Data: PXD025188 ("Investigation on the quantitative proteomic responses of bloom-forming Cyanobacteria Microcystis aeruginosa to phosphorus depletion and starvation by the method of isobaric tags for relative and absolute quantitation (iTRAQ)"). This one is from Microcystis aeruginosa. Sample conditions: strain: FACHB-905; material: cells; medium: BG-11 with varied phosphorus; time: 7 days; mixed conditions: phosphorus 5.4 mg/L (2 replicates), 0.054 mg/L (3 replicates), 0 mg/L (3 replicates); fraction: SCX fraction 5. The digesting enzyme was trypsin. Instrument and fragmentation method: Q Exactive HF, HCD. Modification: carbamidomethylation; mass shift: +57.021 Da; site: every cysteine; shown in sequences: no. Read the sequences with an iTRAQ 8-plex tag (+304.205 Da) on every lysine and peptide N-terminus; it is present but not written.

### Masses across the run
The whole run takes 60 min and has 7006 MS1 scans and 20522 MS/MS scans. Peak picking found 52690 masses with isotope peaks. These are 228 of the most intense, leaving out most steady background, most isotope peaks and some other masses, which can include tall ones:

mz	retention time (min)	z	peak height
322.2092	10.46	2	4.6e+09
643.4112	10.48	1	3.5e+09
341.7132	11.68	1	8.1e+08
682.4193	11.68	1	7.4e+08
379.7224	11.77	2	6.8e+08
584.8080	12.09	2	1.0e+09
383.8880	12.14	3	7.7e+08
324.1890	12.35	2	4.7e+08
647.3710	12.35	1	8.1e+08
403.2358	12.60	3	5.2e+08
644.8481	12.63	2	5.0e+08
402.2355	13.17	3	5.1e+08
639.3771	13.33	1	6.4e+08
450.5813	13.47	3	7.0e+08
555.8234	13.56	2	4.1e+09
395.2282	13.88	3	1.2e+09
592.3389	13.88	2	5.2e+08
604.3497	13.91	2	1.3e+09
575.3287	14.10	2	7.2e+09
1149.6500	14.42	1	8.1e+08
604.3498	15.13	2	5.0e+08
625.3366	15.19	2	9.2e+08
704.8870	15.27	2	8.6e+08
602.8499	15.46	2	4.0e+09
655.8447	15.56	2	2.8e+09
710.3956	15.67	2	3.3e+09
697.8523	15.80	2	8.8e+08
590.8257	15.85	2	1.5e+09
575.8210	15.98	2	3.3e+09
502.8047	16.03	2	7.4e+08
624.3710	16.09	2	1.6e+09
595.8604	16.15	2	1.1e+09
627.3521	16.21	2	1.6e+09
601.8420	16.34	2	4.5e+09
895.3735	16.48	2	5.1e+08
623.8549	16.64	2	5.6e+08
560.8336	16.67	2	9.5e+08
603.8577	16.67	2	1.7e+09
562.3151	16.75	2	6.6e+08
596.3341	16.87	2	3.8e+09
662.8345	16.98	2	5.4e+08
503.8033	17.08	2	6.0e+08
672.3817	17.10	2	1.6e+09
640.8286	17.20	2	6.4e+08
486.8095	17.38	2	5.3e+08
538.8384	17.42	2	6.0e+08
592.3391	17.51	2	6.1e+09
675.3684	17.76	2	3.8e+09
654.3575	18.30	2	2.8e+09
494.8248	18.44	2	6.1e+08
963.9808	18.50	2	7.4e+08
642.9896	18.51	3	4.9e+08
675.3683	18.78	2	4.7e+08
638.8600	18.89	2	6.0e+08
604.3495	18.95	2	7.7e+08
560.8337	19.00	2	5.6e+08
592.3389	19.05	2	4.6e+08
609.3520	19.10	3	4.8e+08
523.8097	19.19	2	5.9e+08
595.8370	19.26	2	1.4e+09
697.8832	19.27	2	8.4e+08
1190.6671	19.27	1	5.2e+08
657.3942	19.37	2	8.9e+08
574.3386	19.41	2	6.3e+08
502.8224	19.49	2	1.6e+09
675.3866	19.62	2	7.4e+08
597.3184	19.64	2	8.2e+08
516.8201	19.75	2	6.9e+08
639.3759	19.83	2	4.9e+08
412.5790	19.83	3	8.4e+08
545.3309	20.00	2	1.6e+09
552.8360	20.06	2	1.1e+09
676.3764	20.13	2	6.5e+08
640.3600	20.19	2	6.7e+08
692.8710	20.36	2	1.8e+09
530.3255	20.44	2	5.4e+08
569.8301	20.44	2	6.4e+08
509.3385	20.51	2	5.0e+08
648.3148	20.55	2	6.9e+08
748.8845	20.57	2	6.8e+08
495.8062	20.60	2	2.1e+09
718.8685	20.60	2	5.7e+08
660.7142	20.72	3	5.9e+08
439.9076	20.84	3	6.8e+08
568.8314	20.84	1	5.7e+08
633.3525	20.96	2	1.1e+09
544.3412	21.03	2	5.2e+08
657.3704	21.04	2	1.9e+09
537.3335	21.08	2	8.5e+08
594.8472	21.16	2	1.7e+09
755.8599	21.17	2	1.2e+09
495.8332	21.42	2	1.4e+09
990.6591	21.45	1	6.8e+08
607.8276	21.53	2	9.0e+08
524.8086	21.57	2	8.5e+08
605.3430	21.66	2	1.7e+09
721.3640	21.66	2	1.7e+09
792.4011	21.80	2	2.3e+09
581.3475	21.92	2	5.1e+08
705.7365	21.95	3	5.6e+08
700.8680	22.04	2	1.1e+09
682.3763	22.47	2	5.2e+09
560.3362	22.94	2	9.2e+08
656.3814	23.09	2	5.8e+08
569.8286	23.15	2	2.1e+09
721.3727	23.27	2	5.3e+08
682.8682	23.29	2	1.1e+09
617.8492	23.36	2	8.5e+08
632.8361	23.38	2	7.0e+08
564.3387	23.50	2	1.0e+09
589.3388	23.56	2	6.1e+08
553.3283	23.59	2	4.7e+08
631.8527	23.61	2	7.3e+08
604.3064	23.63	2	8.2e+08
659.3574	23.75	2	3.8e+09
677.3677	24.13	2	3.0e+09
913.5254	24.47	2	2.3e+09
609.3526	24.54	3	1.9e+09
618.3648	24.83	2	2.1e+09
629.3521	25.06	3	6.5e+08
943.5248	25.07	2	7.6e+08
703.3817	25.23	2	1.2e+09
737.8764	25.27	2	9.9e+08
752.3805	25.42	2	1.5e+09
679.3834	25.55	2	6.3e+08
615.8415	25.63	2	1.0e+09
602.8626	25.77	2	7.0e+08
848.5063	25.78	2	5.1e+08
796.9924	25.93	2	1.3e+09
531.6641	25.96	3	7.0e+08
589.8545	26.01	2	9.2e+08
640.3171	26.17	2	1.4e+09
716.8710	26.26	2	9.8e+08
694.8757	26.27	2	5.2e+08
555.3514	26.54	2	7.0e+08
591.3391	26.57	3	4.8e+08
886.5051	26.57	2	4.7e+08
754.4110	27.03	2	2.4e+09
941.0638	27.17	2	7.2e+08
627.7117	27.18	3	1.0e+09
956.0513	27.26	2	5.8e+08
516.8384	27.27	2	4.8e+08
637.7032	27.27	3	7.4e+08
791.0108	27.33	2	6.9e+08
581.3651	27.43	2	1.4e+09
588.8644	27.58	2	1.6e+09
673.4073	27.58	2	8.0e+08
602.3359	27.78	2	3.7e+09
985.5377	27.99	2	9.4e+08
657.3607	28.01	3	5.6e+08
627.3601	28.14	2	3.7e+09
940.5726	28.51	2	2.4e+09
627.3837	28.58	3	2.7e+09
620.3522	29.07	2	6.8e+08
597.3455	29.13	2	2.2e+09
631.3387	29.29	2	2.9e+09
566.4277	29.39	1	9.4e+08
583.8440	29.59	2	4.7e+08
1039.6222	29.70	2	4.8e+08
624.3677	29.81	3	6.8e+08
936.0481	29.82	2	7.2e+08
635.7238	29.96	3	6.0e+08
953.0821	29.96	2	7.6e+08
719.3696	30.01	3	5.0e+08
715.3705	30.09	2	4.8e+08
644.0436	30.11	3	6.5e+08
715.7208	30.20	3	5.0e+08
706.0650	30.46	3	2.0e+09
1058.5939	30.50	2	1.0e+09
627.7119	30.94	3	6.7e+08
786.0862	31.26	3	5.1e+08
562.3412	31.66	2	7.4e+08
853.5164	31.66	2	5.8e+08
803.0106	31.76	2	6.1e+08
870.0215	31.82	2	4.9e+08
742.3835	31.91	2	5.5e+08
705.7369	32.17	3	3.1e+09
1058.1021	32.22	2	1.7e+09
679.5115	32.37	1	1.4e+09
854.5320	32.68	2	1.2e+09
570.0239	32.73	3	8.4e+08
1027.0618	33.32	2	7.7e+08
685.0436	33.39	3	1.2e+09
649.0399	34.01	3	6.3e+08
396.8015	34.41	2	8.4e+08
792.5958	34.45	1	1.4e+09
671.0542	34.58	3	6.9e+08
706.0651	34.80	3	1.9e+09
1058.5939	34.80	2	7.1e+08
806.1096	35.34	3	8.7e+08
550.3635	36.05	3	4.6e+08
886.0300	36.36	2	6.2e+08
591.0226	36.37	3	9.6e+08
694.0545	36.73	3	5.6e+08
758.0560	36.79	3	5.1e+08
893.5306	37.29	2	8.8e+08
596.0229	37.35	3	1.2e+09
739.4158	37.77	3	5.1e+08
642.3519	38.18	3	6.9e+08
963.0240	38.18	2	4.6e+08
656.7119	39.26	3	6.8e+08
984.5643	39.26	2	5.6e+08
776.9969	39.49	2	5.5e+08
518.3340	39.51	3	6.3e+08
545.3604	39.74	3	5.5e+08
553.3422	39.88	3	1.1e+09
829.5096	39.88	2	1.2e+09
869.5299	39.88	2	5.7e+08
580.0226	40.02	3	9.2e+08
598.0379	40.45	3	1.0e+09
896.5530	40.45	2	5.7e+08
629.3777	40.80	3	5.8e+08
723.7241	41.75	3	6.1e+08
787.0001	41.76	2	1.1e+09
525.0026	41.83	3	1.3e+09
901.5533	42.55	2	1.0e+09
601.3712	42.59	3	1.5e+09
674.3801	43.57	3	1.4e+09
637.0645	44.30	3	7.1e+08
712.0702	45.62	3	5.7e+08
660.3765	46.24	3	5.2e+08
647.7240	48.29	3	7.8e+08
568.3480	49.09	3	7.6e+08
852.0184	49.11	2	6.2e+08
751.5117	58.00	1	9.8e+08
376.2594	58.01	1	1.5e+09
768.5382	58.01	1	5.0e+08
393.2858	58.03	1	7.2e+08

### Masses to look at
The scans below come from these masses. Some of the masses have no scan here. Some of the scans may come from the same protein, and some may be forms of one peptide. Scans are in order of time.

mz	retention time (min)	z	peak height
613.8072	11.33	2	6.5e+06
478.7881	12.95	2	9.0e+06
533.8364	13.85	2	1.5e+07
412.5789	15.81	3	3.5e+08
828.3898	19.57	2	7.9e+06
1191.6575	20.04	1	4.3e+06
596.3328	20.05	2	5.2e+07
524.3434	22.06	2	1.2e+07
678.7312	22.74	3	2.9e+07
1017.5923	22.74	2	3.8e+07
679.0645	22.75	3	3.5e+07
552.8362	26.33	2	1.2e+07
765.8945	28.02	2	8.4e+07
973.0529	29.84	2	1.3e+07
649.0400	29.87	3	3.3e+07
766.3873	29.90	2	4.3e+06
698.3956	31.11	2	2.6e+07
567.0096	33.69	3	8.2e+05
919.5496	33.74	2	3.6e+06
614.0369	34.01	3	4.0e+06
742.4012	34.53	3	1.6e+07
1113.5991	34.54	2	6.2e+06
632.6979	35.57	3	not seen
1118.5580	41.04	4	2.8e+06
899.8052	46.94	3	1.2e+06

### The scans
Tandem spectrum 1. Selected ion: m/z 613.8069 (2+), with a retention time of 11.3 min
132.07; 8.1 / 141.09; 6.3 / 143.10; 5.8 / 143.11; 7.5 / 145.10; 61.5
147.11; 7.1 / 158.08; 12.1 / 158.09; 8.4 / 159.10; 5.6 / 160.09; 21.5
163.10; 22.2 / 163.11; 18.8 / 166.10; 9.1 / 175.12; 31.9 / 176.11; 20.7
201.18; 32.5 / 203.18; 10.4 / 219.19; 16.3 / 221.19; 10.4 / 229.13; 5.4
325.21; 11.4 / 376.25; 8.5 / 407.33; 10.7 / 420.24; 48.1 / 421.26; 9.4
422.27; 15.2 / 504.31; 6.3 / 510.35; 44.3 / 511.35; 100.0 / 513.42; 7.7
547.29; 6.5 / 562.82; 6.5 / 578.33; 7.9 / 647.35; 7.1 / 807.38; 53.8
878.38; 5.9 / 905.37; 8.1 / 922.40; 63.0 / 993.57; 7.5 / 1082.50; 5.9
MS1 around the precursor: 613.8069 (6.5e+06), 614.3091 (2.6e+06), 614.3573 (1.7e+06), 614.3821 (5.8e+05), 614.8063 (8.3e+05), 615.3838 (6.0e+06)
Candidate: N(+0.98)CTTAQAR (tentative)
Protein: 2-hydroxyhepta-2,4-diene-1,7-dioate isomerase (MAE_11300, B0JSQ8), if the peptide is right
Peak labels: 807.38 [y7], 420.24 [b1], 175.12 [y1], 158.09 [y1-NH3], 647.35 [y6], 229.13 [y2-NH3]

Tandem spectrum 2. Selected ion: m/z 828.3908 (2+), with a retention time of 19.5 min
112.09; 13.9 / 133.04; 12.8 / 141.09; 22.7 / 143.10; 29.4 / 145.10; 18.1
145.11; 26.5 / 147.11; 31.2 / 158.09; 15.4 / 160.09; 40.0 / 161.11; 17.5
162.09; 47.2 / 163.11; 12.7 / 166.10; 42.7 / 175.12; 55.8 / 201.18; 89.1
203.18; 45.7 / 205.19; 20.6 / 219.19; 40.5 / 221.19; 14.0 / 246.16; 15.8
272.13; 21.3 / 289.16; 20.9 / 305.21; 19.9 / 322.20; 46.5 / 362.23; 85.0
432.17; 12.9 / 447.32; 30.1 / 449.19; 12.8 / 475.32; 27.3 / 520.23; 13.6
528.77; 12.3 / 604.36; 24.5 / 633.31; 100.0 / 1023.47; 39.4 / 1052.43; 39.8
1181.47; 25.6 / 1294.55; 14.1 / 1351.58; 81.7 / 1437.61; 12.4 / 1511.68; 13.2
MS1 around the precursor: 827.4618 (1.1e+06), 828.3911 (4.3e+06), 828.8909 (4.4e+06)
Candidate: GLEGSCDLACNR (firm)
Protein: Probable glycosyl transferase (MAE_09360, B0JRK8)
Peak labels: 633.31 [y5], 362.23 [b1], 175.12 [y1], 1052.43 [y9], 1023.47 [b7], 447.32 [a2], 475.32 [b2], 1181.47 [y10], 604.36 [b3], 272.13 [y2-NH3], 289.16 [y2], 305.21 [whole tag], 158.09 [y1-NH3], 1294.55 [y11], 112.09 [imm(R-NH3)], 520.23 [y4], 432.17 [y3-NH3], 449.19 [y3], 133.04 [imm(C(cam))]

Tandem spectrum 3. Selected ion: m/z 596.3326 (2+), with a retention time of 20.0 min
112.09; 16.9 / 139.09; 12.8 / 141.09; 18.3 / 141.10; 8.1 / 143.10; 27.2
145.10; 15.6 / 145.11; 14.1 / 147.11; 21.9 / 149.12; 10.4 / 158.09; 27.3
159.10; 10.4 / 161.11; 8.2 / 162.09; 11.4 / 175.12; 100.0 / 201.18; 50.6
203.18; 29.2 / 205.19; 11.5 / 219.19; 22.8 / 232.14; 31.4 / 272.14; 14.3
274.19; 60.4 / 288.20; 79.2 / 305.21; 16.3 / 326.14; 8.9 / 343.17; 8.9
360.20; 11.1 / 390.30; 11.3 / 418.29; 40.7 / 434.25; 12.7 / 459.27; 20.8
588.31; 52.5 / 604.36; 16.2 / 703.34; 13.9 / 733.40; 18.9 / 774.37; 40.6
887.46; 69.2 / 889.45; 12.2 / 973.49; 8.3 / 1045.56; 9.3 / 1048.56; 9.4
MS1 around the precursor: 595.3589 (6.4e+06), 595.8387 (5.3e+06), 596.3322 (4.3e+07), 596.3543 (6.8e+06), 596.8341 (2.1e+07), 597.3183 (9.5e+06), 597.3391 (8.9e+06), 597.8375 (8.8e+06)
Candidate: IADEVANR (firm)
Protein: Uncharacterized protein (MAE_28340, B0JJL4)
Peak labels: 175.12 [y1], 588.31 [y5], 418.29 [b1], 774.37 [y7], 158.09 [y1-NH3], 459.27 [y4], 733.40 [b4], 112.09 [imm(R-NH3)], 604.36 [b3], 272.14 [y2-NH3], 703.34 [y6], 390.30 [a1], 360.20 [y3], 343.17 [y3-NH3]

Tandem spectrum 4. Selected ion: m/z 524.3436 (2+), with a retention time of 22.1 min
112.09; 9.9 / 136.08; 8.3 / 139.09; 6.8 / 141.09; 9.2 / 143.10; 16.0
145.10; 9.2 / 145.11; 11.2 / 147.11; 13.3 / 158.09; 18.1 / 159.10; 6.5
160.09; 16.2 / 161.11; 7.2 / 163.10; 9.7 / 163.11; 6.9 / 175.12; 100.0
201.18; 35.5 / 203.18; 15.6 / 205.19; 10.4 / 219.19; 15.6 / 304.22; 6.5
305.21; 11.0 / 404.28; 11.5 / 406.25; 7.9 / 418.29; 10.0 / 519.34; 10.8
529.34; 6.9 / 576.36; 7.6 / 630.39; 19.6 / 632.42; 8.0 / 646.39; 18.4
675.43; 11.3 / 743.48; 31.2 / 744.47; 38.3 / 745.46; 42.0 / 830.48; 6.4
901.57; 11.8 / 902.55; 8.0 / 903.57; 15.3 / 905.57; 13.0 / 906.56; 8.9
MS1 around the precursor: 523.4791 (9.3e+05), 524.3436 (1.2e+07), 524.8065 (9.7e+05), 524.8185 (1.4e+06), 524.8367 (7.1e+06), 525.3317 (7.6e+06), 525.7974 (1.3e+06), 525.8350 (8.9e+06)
Candidate: ITGVVVR (firm)
Protein: Potassium-transporting P-type ATPase D chain (MAE_53250, B0JYA9)
Peak labels: 175.12 [y1], 630.39 [y6], 158.09 [y1-NH3], 675.43 [b4], 519.34 [b2], 418.29 [b1], 112.09 [imm(R-NH3)], 576.36 [b3], 529.34 [y5]

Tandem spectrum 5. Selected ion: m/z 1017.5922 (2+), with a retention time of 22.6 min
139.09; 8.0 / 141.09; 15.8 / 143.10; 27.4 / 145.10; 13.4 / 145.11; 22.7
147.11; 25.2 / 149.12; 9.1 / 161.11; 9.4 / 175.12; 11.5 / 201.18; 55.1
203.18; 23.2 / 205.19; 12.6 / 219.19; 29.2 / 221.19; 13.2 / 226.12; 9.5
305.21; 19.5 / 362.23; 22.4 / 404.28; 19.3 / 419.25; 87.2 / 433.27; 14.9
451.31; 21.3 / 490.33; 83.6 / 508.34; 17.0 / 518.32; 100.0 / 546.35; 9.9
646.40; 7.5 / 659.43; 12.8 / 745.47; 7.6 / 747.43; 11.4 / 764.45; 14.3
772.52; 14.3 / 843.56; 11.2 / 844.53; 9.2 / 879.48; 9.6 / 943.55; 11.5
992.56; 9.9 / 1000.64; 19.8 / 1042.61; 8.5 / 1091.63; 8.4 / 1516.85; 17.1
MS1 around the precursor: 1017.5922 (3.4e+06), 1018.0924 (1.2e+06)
Candidate: GGVPQTVVLDQQGK (firm)
Protein: Thioredoxin family protein (MAE_10050, B0JRS7)
Peak labels: 518.32 [b3], 419.25 [b2], 490.33 [a3], 362.23 [b1], 451.31 [y1], 305.21 [whole tag], 1516.85 [y11], 508.34 [y2], 764.45 [y4], 943.55 [b7], 747.43 [y4-NH3], 992.56 [y6], 879.48 [y5], 226.12 [int. PQ], 1042.61 [b8], 1091.63 [y7]

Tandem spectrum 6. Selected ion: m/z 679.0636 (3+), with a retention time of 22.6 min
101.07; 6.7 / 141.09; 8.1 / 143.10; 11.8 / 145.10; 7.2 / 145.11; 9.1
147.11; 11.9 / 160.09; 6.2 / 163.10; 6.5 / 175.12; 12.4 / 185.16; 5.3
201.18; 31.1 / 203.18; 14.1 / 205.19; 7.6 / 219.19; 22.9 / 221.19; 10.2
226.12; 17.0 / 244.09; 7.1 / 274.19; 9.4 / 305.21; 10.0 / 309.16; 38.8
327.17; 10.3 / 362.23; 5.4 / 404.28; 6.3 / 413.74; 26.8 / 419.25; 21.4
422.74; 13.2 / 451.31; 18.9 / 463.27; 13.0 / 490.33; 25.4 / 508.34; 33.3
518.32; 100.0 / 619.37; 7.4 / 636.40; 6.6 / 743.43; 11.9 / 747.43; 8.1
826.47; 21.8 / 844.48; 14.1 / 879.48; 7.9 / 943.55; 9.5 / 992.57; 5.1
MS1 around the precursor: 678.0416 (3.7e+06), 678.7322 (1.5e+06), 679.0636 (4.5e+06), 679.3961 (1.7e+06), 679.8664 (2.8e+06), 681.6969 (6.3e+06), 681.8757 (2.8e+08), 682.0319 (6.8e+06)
Candidate: GGVPQTVVLDQQGK selected as M+1 (firm)
Protein: Thioredoxin family protein (MAE_10050, B0JRS7)
Peak labels: 518.32 [b3], 309.16 [int. PQT-H2O], 508.34 [y2], 490.33 [a3], 826.47 [b6-H2O], 419.25 [b2], 451.31 [y1], 226.12 [int. PQ], 844.48 [b6], 743.43 [b5], 327.17 [int. PQT], 305.21 [whole tag], 943.55 [b7], 747.43 [y4-NH3], 879.48 [y5], 619.37 [y3-NH3], 244.09 [int. DQ], 101.07 [imm(Q)], 636.40 [y3], 362.23 [b1], 992.57 [y6]

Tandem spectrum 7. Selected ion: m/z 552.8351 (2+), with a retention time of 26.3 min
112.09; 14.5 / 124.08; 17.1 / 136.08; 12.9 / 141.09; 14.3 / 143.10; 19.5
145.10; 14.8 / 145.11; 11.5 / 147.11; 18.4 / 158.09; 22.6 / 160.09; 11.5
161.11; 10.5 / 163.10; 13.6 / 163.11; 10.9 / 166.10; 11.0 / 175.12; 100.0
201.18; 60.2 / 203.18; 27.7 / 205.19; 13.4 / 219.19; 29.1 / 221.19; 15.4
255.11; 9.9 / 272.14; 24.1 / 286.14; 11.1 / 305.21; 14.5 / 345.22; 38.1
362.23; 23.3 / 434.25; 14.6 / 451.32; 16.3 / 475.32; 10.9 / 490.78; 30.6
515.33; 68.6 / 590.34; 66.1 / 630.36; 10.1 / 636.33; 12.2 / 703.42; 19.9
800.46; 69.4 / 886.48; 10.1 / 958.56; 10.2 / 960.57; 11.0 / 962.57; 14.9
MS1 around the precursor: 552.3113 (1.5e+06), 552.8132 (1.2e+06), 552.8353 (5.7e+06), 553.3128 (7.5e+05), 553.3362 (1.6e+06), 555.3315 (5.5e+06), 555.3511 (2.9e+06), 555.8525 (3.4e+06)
Candidate: GLDILNR (firm)
Protein: PIN domain-containing protein (ycf81, B0JFX6)
Peak labels: 175.12 [y1], 515.33 [y4], 590.34 [b3], 272.14 [y2-NH3], 362.23 [b1], 158.09 [y1-NH3], 703.42 [b4], 112.09 [imm(R-NH3)], 305.21 [whole tag], 475.32 [b2], 630.36 [y5]

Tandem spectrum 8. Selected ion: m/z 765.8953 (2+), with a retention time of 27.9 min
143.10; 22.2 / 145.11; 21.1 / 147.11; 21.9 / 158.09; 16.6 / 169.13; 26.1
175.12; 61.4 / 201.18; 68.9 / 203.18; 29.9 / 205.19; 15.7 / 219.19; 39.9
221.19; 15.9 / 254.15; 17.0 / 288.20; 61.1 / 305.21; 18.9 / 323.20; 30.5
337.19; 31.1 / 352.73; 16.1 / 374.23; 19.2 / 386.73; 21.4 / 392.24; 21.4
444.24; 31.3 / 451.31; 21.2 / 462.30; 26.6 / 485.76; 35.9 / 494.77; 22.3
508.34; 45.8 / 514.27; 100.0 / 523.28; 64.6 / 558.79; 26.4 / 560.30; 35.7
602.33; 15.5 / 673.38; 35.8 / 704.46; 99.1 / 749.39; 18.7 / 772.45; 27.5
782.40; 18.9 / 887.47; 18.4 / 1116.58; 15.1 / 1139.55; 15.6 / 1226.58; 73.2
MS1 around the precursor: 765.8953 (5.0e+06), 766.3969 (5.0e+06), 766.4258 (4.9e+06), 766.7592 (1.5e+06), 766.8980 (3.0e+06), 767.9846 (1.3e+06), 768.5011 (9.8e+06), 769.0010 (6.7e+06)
Candidate: SFNEFNAELR (firm)
Protein: Thioredoxin family protein (MAE_10050, B0JRS7)
Peak labels: 175.12 [y1], 288.20 [y2], 392.24 [b1], 782.40 [b4], 749.39 [y6], 158.09 [y1-NH3], 1139.55 [y9], 602.33 [y5]

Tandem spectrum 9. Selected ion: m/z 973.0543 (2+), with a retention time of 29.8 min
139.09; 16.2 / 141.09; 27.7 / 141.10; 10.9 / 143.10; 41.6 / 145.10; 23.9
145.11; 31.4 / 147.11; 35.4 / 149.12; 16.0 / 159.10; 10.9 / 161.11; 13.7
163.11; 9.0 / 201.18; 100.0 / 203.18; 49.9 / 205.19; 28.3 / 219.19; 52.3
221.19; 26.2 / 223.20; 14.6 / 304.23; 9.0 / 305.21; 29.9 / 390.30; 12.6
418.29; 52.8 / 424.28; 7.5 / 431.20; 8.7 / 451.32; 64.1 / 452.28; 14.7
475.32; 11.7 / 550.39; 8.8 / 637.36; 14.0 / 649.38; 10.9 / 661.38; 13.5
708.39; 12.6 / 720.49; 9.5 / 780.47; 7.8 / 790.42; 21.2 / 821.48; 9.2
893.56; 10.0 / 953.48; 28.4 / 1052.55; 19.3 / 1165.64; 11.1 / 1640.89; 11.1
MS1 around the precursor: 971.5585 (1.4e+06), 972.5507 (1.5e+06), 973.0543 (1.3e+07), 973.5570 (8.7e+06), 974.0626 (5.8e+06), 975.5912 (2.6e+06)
Candidate: FGQALSDSDGIVK (good)
Protein: FAD linked oxidase-like protein (MAE_30070, B0JKP0)
Peak labels: 451.32 [y1], 305.21 [whole tag], 452.28 [b1], 637.36 [b3], 708.39 [b4], 720.49 [y4], 821.48 [b5], 550.39 [y2], 424.28 [a1]

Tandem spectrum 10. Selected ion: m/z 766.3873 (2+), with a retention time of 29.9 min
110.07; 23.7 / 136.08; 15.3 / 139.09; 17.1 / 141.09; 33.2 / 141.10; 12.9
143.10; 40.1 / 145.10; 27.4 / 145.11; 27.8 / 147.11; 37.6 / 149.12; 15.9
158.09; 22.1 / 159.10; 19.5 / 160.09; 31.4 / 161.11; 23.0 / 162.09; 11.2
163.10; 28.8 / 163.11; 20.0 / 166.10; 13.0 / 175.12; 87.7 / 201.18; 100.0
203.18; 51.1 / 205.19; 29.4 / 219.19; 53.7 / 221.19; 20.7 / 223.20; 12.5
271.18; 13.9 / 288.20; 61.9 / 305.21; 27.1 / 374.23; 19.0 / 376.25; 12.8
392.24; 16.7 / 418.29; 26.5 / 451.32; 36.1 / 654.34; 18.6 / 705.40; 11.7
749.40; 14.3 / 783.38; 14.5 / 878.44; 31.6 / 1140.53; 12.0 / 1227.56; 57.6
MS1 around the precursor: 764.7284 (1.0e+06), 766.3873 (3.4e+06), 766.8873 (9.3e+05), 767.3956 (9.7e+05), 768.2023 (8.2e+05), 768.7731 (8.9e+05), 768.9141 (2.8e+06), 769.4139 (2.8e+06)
Compared with scan 8, the neutral mass is about 0.98 Da heavier. Recurring here: scan 8's b1, y1, y2 and y6. Moved by the same mass: scan 8's b4 to 783.38, y9 to 1140.53.
Candidate: SFN(+0.98)EFNAELR (firm)
Protein: Thioredoxin family protein (MAE_10050, B0JRS7)
Peak labels: 175.12 [y1], 288.20 [y2], 878.44 [y7], 158.09 [y1-NH3], 654.34 [b3], 392.24 [b1], 783.38 [b4], 749.40 [y6], 271.18 [y2-NH3], 1140.53 [y9]

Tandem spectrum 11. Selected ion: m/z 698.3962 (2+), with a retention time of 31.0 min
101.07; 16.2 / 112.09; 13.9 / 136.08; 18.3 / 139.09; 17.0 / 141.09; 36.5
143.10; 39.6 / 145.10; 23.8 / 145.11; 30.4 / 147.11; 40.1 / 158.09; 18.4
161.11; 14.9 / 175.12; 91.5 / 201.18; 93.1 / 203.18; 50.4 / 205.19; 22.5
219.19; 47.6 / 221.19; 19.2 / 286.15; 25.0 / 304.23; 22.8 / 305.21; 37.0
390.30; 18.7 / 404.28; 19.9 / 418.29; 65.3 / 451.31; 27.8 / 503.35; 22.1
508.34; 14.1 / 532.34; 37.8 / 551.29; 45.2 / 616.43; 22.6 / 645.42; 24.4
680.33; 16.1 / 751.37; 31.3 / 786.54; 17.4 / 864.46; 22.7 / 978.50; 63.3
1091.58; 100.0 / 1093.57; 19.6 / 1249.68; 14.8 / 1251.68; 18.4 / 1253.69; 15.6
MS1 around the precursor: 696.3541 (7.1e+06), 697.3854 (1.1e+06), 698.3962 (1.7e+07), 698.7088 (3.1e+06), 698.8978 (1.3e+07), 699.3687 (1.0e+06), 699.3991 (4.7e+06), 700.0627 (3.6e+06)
Candidate: LNLAETFQR (firm)
Protein: Thioredoxin family protein (MAE_10050, B0JRS7)
Peak labels: 175.12 [y1], 418.29 [b1], 978.50 [y8], 551.29 [y4], 532.34 [b2], 751.37 [y6], 286.15 [y2-NH3], 645.42 [b3], 864.46 [y7], 390.30 [a1], 158.09 [y1-NH3], 101.07 [imm(Q)], 680.33 [y5], 112.09 [imm(R-NH3)]

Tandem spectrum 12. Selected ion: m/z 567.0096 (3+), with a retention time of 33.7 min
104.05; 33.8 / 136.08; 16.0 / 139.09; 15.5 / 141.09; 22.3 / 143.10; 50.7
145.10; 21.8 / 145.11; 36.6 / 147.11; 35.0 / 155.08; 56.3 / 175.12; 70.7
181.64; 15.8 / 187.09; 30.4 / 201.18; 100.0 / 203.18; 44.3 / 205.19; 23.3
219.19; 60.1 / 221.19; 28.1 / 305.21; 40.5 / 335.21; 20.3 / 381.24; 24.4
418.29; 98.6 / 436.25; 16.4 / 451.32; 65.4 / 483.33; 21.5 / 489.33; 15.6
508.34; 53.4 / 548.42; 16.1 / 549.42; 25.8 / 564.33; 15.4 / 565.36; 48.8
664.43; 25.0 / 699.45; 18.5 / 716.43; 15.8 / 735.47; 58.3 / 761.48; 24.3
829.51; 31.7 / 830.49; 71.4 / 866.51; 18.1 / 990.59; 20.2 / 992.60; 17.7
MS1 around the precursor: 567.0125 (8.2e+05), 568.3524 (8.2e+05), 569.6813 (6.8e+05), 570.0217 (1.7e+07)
Candidate: IFIGMAPGVGK selected as M+1 (firm)
Protein: Potassium-transporting P-type ATPase D chain (MAE_53250, B0JYA9)
Peak labels: 418.29 [b1], 451.32 [y1], 735.47 [b4], 508.34 [y2], 565.36 [b2], 305.21 [whole tag], 104.05 [imm(M)], 664.43 [y4], 381.24 [y5²⁺], 761.48 [y5], 866.51 [b5]

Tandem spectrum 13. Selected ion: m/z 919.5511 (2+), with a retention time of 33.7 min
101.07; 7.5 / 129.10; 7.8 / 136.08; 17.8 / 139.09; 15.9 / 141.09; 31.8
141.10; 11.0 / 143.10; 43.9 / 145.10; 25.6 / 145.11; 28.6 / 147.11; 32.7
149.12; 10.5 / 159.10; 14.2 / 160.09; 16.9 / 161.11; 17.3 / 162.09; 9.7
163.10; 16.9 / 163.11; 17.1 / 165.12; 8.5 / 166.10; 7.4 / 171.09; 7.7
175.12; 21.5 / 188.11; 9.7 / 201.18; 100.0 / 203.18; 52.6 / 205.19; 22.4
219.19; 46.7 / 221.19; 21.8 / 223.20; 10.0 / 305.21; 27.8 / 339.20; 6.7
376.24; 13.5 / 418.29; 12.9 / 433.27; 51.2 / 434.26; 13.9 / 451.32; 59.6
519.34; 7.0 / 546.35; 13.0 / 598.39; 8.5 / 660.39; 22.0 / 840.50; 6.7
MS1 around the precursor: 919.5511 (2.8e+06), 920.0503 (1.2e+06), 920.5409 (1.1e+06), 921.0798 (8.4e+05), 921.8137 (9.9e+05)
Candidate: QINPLQLEFK (firm)
Protein: FAD linked oxidase-like protein (MAE_30070, B0JKP0)
Peak labels: 451.32 [y1], 433.27 [b1], 305.21 [whole tag], 660.39 [b3], 546.35 [b2], 598.39 [y2], 101.07 [imm(Q)], 840.50 [y4]

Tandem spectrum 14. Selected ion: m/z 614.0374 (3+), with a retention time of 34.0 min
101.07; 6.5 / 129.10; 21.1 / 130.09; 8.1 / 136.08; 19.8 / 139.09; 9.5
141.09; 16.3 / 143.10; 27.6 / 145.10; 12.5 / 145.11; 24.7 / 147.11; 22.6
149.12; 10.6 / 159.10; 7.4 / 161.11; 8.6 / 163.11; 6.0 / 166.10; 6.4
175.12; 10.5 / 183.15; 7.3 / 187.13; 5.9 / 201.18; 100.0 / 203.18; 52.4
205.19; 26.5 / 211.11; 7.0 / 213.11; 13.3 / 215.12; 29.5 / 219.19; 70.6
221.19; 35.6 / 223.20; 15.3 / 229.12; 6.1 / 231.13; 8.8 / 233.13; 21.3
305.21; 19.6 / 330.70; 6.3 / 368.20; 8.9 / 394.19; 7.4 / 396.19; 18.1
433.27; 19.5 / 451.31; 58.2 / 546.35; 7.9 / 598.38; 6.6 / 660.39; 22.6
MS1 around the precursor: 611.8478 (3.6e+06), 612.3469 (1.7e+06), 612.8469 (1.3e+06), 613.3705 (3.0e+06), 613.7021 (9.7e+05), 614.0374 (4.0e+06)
Candidate: QINPLQLEFK selected as M+2 (fair)
Protein: FAD linked oxidase-like protein (MAE_30070, B0JKP0), if the peptide is right
Peak labels: 451.31 [y1], 660.39 [b3], 305.21 [whole tag], 433.27 [b1], 546.35 [b2], 598.38 [y2], 101.07 [imm(Q)]

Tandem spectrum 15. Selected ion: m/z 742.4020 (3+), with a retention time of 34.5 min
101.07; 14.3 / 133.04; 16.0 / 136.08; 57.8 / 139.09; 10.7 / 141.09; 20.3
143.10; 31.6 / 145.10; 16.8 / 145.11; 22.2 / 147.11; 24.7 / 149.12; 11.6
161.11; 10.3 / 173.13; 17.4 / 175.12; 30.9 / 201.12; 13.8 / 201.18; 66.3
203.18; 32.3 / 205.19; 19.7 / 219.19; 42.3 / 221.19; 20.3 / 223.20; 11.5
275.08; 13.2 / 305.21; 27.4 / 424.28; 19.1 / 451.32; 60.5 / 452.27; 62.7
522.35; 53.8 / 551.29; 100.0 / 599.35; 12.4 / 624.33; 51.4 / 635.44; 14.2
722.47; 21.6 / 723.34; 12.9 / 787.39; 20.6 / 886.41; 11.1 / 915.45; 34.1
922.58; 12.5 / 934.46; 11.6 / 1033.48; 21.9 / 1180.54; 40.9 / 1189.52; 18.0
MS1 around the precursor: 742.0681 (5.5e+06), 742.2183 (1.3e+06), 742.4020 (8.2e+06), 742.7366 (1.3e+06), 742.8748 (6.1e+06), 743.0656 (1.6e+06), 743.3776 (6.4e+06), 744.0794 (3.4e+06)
Candidate: FGDYQCNISLSLAK selected as M+1 (firm)
Protein: Arginine--tRNA ligase (argS, B0JLI8)
Peak labels: 452.27 [b1], 451.32 [y1], 136.08 [imm(Y)], 522.35 [y2], 624.33 [b3], 915.45 [b5], 305.21 [whole tag], 722.47 [y4], 787.39 [b4], 424.28 [a1], 1189.52 [b7], 133.04 [imm(C(cam))], 101.07 [imm(Q)], 635.44 [y3], 922.58 [y6]

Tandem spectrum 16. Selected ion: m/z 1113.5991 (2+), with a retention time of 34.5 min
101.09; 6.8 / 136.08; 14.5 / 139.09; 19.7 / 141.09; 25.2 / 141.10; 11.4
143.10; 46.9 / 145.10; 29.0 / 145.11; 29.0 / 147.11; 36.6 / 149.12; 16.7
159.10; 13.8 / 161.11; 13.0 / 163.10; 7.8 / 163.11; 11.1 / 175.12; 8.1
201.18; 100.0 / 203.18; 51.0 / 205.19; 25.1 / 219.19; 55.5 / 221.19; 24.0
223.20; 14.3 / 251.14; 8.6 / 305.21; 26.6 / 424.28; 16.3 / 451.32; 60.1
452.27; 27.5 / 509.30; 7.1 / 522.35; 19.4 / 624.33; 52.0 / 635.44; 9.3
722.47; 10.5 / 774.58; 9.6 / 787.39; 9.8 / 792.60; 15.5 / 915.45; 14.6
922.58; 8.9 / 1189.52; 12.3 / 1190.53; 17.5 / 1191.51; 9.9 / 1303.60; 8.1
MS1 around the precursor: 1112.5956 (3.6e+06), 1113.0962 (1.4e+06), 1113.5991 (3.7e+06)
Candidate: FGDYQCNISLSLAK selected as M+2 (firm)
Protein: Arginine--tRNA ligase (argS, B0JLI8)
Peak labels: 451.32 [y1], 624.33 [b3], 305.21 [whole tag], 522.35 [y2], 1190.53 [b7 13C], 424.28 [a1], 915.45 [b5], 136.08 [imm(Y)], 1189.52 [b7], 722.47 [y4], 787.39 [b4], 922.58 [y6], 509.30 [b2]

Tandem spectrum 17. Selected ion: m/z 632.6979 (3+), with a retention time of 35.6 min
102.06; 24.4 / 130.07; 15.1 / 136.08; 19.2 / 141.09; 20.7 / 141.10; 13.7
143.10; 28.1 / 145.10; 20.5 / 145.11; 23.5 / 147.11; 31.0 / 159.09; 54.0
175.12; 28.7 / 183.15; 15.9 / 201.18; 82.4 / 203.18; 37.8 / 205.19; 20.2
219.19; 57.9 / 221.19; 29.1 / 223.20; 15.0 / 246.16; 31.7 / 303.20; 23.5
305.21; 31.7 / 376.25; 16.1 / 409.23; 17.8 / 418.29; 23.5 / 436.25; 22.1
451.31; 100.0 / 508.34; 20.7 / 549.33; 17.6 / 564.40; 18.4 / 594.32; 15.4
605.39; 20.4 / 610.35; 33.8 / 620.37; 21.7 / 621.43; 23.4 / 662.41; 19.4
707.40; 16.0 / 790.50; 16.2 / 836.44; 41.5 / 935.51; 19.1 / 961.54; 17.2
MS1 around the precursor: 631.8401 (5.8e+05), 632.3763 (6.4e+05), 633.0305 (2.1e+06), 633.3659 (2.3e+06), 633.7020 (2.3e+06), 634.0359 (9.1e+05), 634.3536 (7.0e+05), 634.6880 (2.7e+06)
Candidate: TGFPEVIWGPGK (firm)
Protein: Putative phosphoribosylaminoimidazole carboxylase catalytic subunit (MAE_62660, B0JL89)
Peak labels: 451.31 [y1], 159.09 [imm(W)], 836.44 [b5], 610.35 [b3], 246.16 [y2-NH3²⁺], 305.21 [whole tag], 102.06 [imm(E)], 303.20 [y3²⁺], 508.34 [y2], 605.39 [y3], 662.41 [y4], 935.51 [b6], 707.40 [b4]

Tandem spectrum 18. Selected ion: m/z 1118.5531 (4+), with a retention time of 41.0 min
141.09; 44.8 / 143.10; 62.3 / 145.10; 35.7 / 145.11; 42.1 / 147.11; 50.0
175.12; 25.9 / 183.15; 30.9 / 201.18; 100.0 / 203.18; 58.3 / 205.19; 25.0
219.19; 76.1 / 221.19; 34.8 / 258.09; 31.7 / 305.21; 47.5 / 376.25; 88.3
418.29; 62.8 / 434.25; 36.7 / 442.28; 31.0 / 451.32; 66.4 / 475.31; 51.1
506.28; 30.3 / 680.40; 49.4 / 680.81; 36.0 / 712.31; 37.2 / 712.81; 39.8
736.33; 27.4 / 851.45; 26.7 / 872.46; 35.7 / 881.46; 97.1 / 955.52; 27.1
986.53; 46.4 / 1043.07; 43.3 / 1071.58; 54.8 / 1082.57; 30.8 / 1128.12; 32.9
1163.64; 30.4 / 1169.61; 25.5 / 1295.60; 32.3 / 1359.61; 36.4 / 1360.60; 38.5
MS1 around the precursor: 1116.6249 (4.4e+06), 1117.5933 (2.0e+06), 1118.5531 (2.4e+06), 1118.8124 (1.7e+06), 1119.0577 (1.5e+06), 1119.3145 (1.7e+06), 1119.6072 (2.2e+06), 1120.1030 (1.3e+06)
Candidate: EIDHNQHNGHIRYLAEYYAESFQSIRQTWEK (speculative); else EIVVSPSGEVTM(+15.99)SEVLEDFIEPYRESN(+0.98)ETKGSMR selected as M+1 (speculative); else EIVVSPSGEVTMSEVLEDFIEPYRESNETKGSM(+15.99)R selected as M+2 (speculative); else EIVVSPSGEVTM(+15.99)SEVLEDFIEPYRESNETKGSMR selected as M+2 (speculative)
Peak labels (top candidate): 451.32 [y1], 434.25 [b1]

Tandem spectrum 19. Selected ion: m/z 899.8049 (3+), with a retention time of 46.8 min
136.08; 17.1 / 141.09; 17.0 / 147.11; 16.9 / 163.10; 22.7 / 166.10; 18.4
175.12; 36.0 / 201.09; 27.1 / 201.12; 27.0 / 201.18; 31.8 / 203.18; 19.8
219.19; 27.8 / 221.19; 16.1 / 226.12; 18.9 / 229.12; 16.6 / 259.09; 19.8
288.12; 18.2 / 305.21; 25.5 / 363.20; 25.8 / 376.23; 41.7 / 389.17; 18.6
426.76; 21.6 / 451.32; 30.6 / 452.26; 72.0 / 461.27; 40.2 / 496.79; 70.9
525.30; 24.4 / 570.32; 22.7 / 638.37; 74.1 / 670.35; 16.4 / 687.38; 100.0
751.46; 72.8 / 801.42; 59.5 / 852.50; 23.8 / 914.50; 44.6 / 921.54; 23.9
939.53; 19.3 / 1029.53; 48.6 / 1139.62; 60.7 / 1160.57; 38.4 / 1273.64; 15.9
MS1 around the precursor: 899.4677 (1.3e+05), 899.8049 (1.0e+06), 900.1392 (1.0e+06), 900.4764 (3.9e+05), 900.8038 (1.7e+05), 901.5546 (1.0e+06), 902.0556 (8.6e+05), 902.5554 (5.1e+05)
Candidate: GYLITSAEVADLMDINPGAVTSR (firm)
Protein: Uncharacterized protein (MAE_28340, B0JJL4)
Peak labels: 687.38 [y7], 638.37 [b3], 751.46 [b4], 1139.62 [b8], 801.42 [y8], 1029.53 [y10], 914.50 [y9], 1160.57 [y11], 175.12 [y1], 201.09 [int. AE], 201.12 [int. VT], 363.20 [y3], 525.30 [b2], 921.54 [b6-H2O], 852.50 [b5], 226.12 [int. PGA], 389.17 [int. TSAE], 288.12 [int. SAE], 136.08 [imm(Y)], 229.12 [int. EV], 670.35 [y7-NH3]

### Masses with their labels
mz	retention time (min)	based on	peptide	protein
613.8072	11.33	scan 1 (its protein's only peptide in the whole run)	N(+0.98)CTTAQAR (uncertain)	2-hydroxyhepta-2,4-diene-1,7-dioate isomerase (B0JSQ8), if the peptide is right (rests on one peptide)
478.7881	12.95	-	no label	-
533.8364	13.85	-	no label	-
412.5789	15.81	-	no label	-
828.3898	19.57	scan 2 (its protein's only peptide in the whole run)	GLEGSCDLACNR	Probable glycosyl transferase (B0JRK8) (rests on one peptide)
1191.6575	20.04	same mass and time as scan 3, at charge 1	IADEVANR	Uncharacterized protein (B0JJL4)
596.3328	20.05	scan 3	IADEVANR	Uncharacterized protein (B0JJL4)
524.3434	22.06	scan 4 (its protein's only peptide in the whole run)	ITGVVVR	Potassium-transporting P-type ATPase D chain (B0JYA9) (rests on one peptide)
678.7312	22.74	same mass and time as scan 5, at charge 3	GGVPQTVVLDQQGK	Thioredoxin family protein (B0JRS7)
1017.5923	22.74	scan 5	GGVPQTVVLDQQGK	Thioredoxin family protein (B0JRS7)
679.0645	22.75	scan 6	GGVPQTVVLDQQGK selected as M+1	Thioredoxin family protein (B0JRS7)
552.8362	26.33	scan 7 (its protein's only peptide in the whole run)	GLDILNR	ycf81 (rests on one peptide)
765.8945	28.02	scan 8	SFNEFNAELR	Thioredoxin family protein (B0JRS7)
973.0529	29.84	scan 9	FGQALSDSDGIVK	FAD linked oxidase-like protein (B0JKP0)
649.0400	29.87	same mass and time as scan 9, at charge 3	FGQALSDSDGIVK	FAD linked oxidase-like protein (B0JKP0)
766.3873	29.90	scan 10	SFN(+0.98)EFNAELR	Thioredoxin family protein (B0JRS7)
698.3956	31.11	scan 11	LNLAETFQR	Thioredoxin family protein (B0JRS7)
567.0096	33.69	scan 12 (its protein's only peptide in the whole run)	IFIGMAPGVGK selected as M+1	Potassium-transporting P-type ATPase D chain (B0JYA9) (rests on one peptide)
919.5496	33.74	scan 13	QINPLQLEFK	FAD linked oxidase-like protein (B0JKP0)
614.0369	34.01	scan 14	QINPLQLEFK selected as M+2 (uncertain)	FAD linked oxidase-like protein (B0JKP0), if the peptide is right
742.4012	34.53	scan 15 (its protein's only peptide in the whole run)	FGDYQCNISLSLAK selected as M+1	argS (rests on one peptide)
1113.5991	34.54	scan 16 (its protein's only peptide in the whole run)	FGDYQCNISLSLAK selected as M+2	argS (rests on one peptide)
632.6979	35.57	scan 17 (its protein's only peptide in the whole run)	TGFPEVIWGPGK	Putative phosphoribosylaminoimidazole carboxylase catalytic subunit (B0JL89) (rests on one peptide)
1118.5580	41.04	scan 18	EIDHNQHNGHIRYLAEYYAESFQSIRQTWEK (only a guess)	-
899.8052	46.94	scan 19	GYLITSAEVADLMDINPGAVTSR	Uncharacterized protein (B0JJL4)

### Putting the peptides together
- Scans 3 and 19: 2 peptides of Uncharacterized protein (MAE_28340, B0JJL4). These scans cover residues 32-62 of its 91 residues.
- Scans 4 and 12: 2 peptides of Potassium-transporting P-type ATPase D chain (MAE_53250, B0JYA9). These scans cover residues 8-18 and 138-144 of its 372 residues.
- Scans 5, 6, 8, 10 and 11: 3 peptides of Thioredoxin family protein (MAE_10050, B0JRS7). These scans cover residues 59-67, 128-141 and 178-187 of its 187 residues.
- Scans 9 and 13: 2 peptides of FAD linked oxidase-like protein (MAE_30070, B0JKP0). These scans cover residues 234-246 and 413-422 of its 444 residues. Scan 14 may belong here too.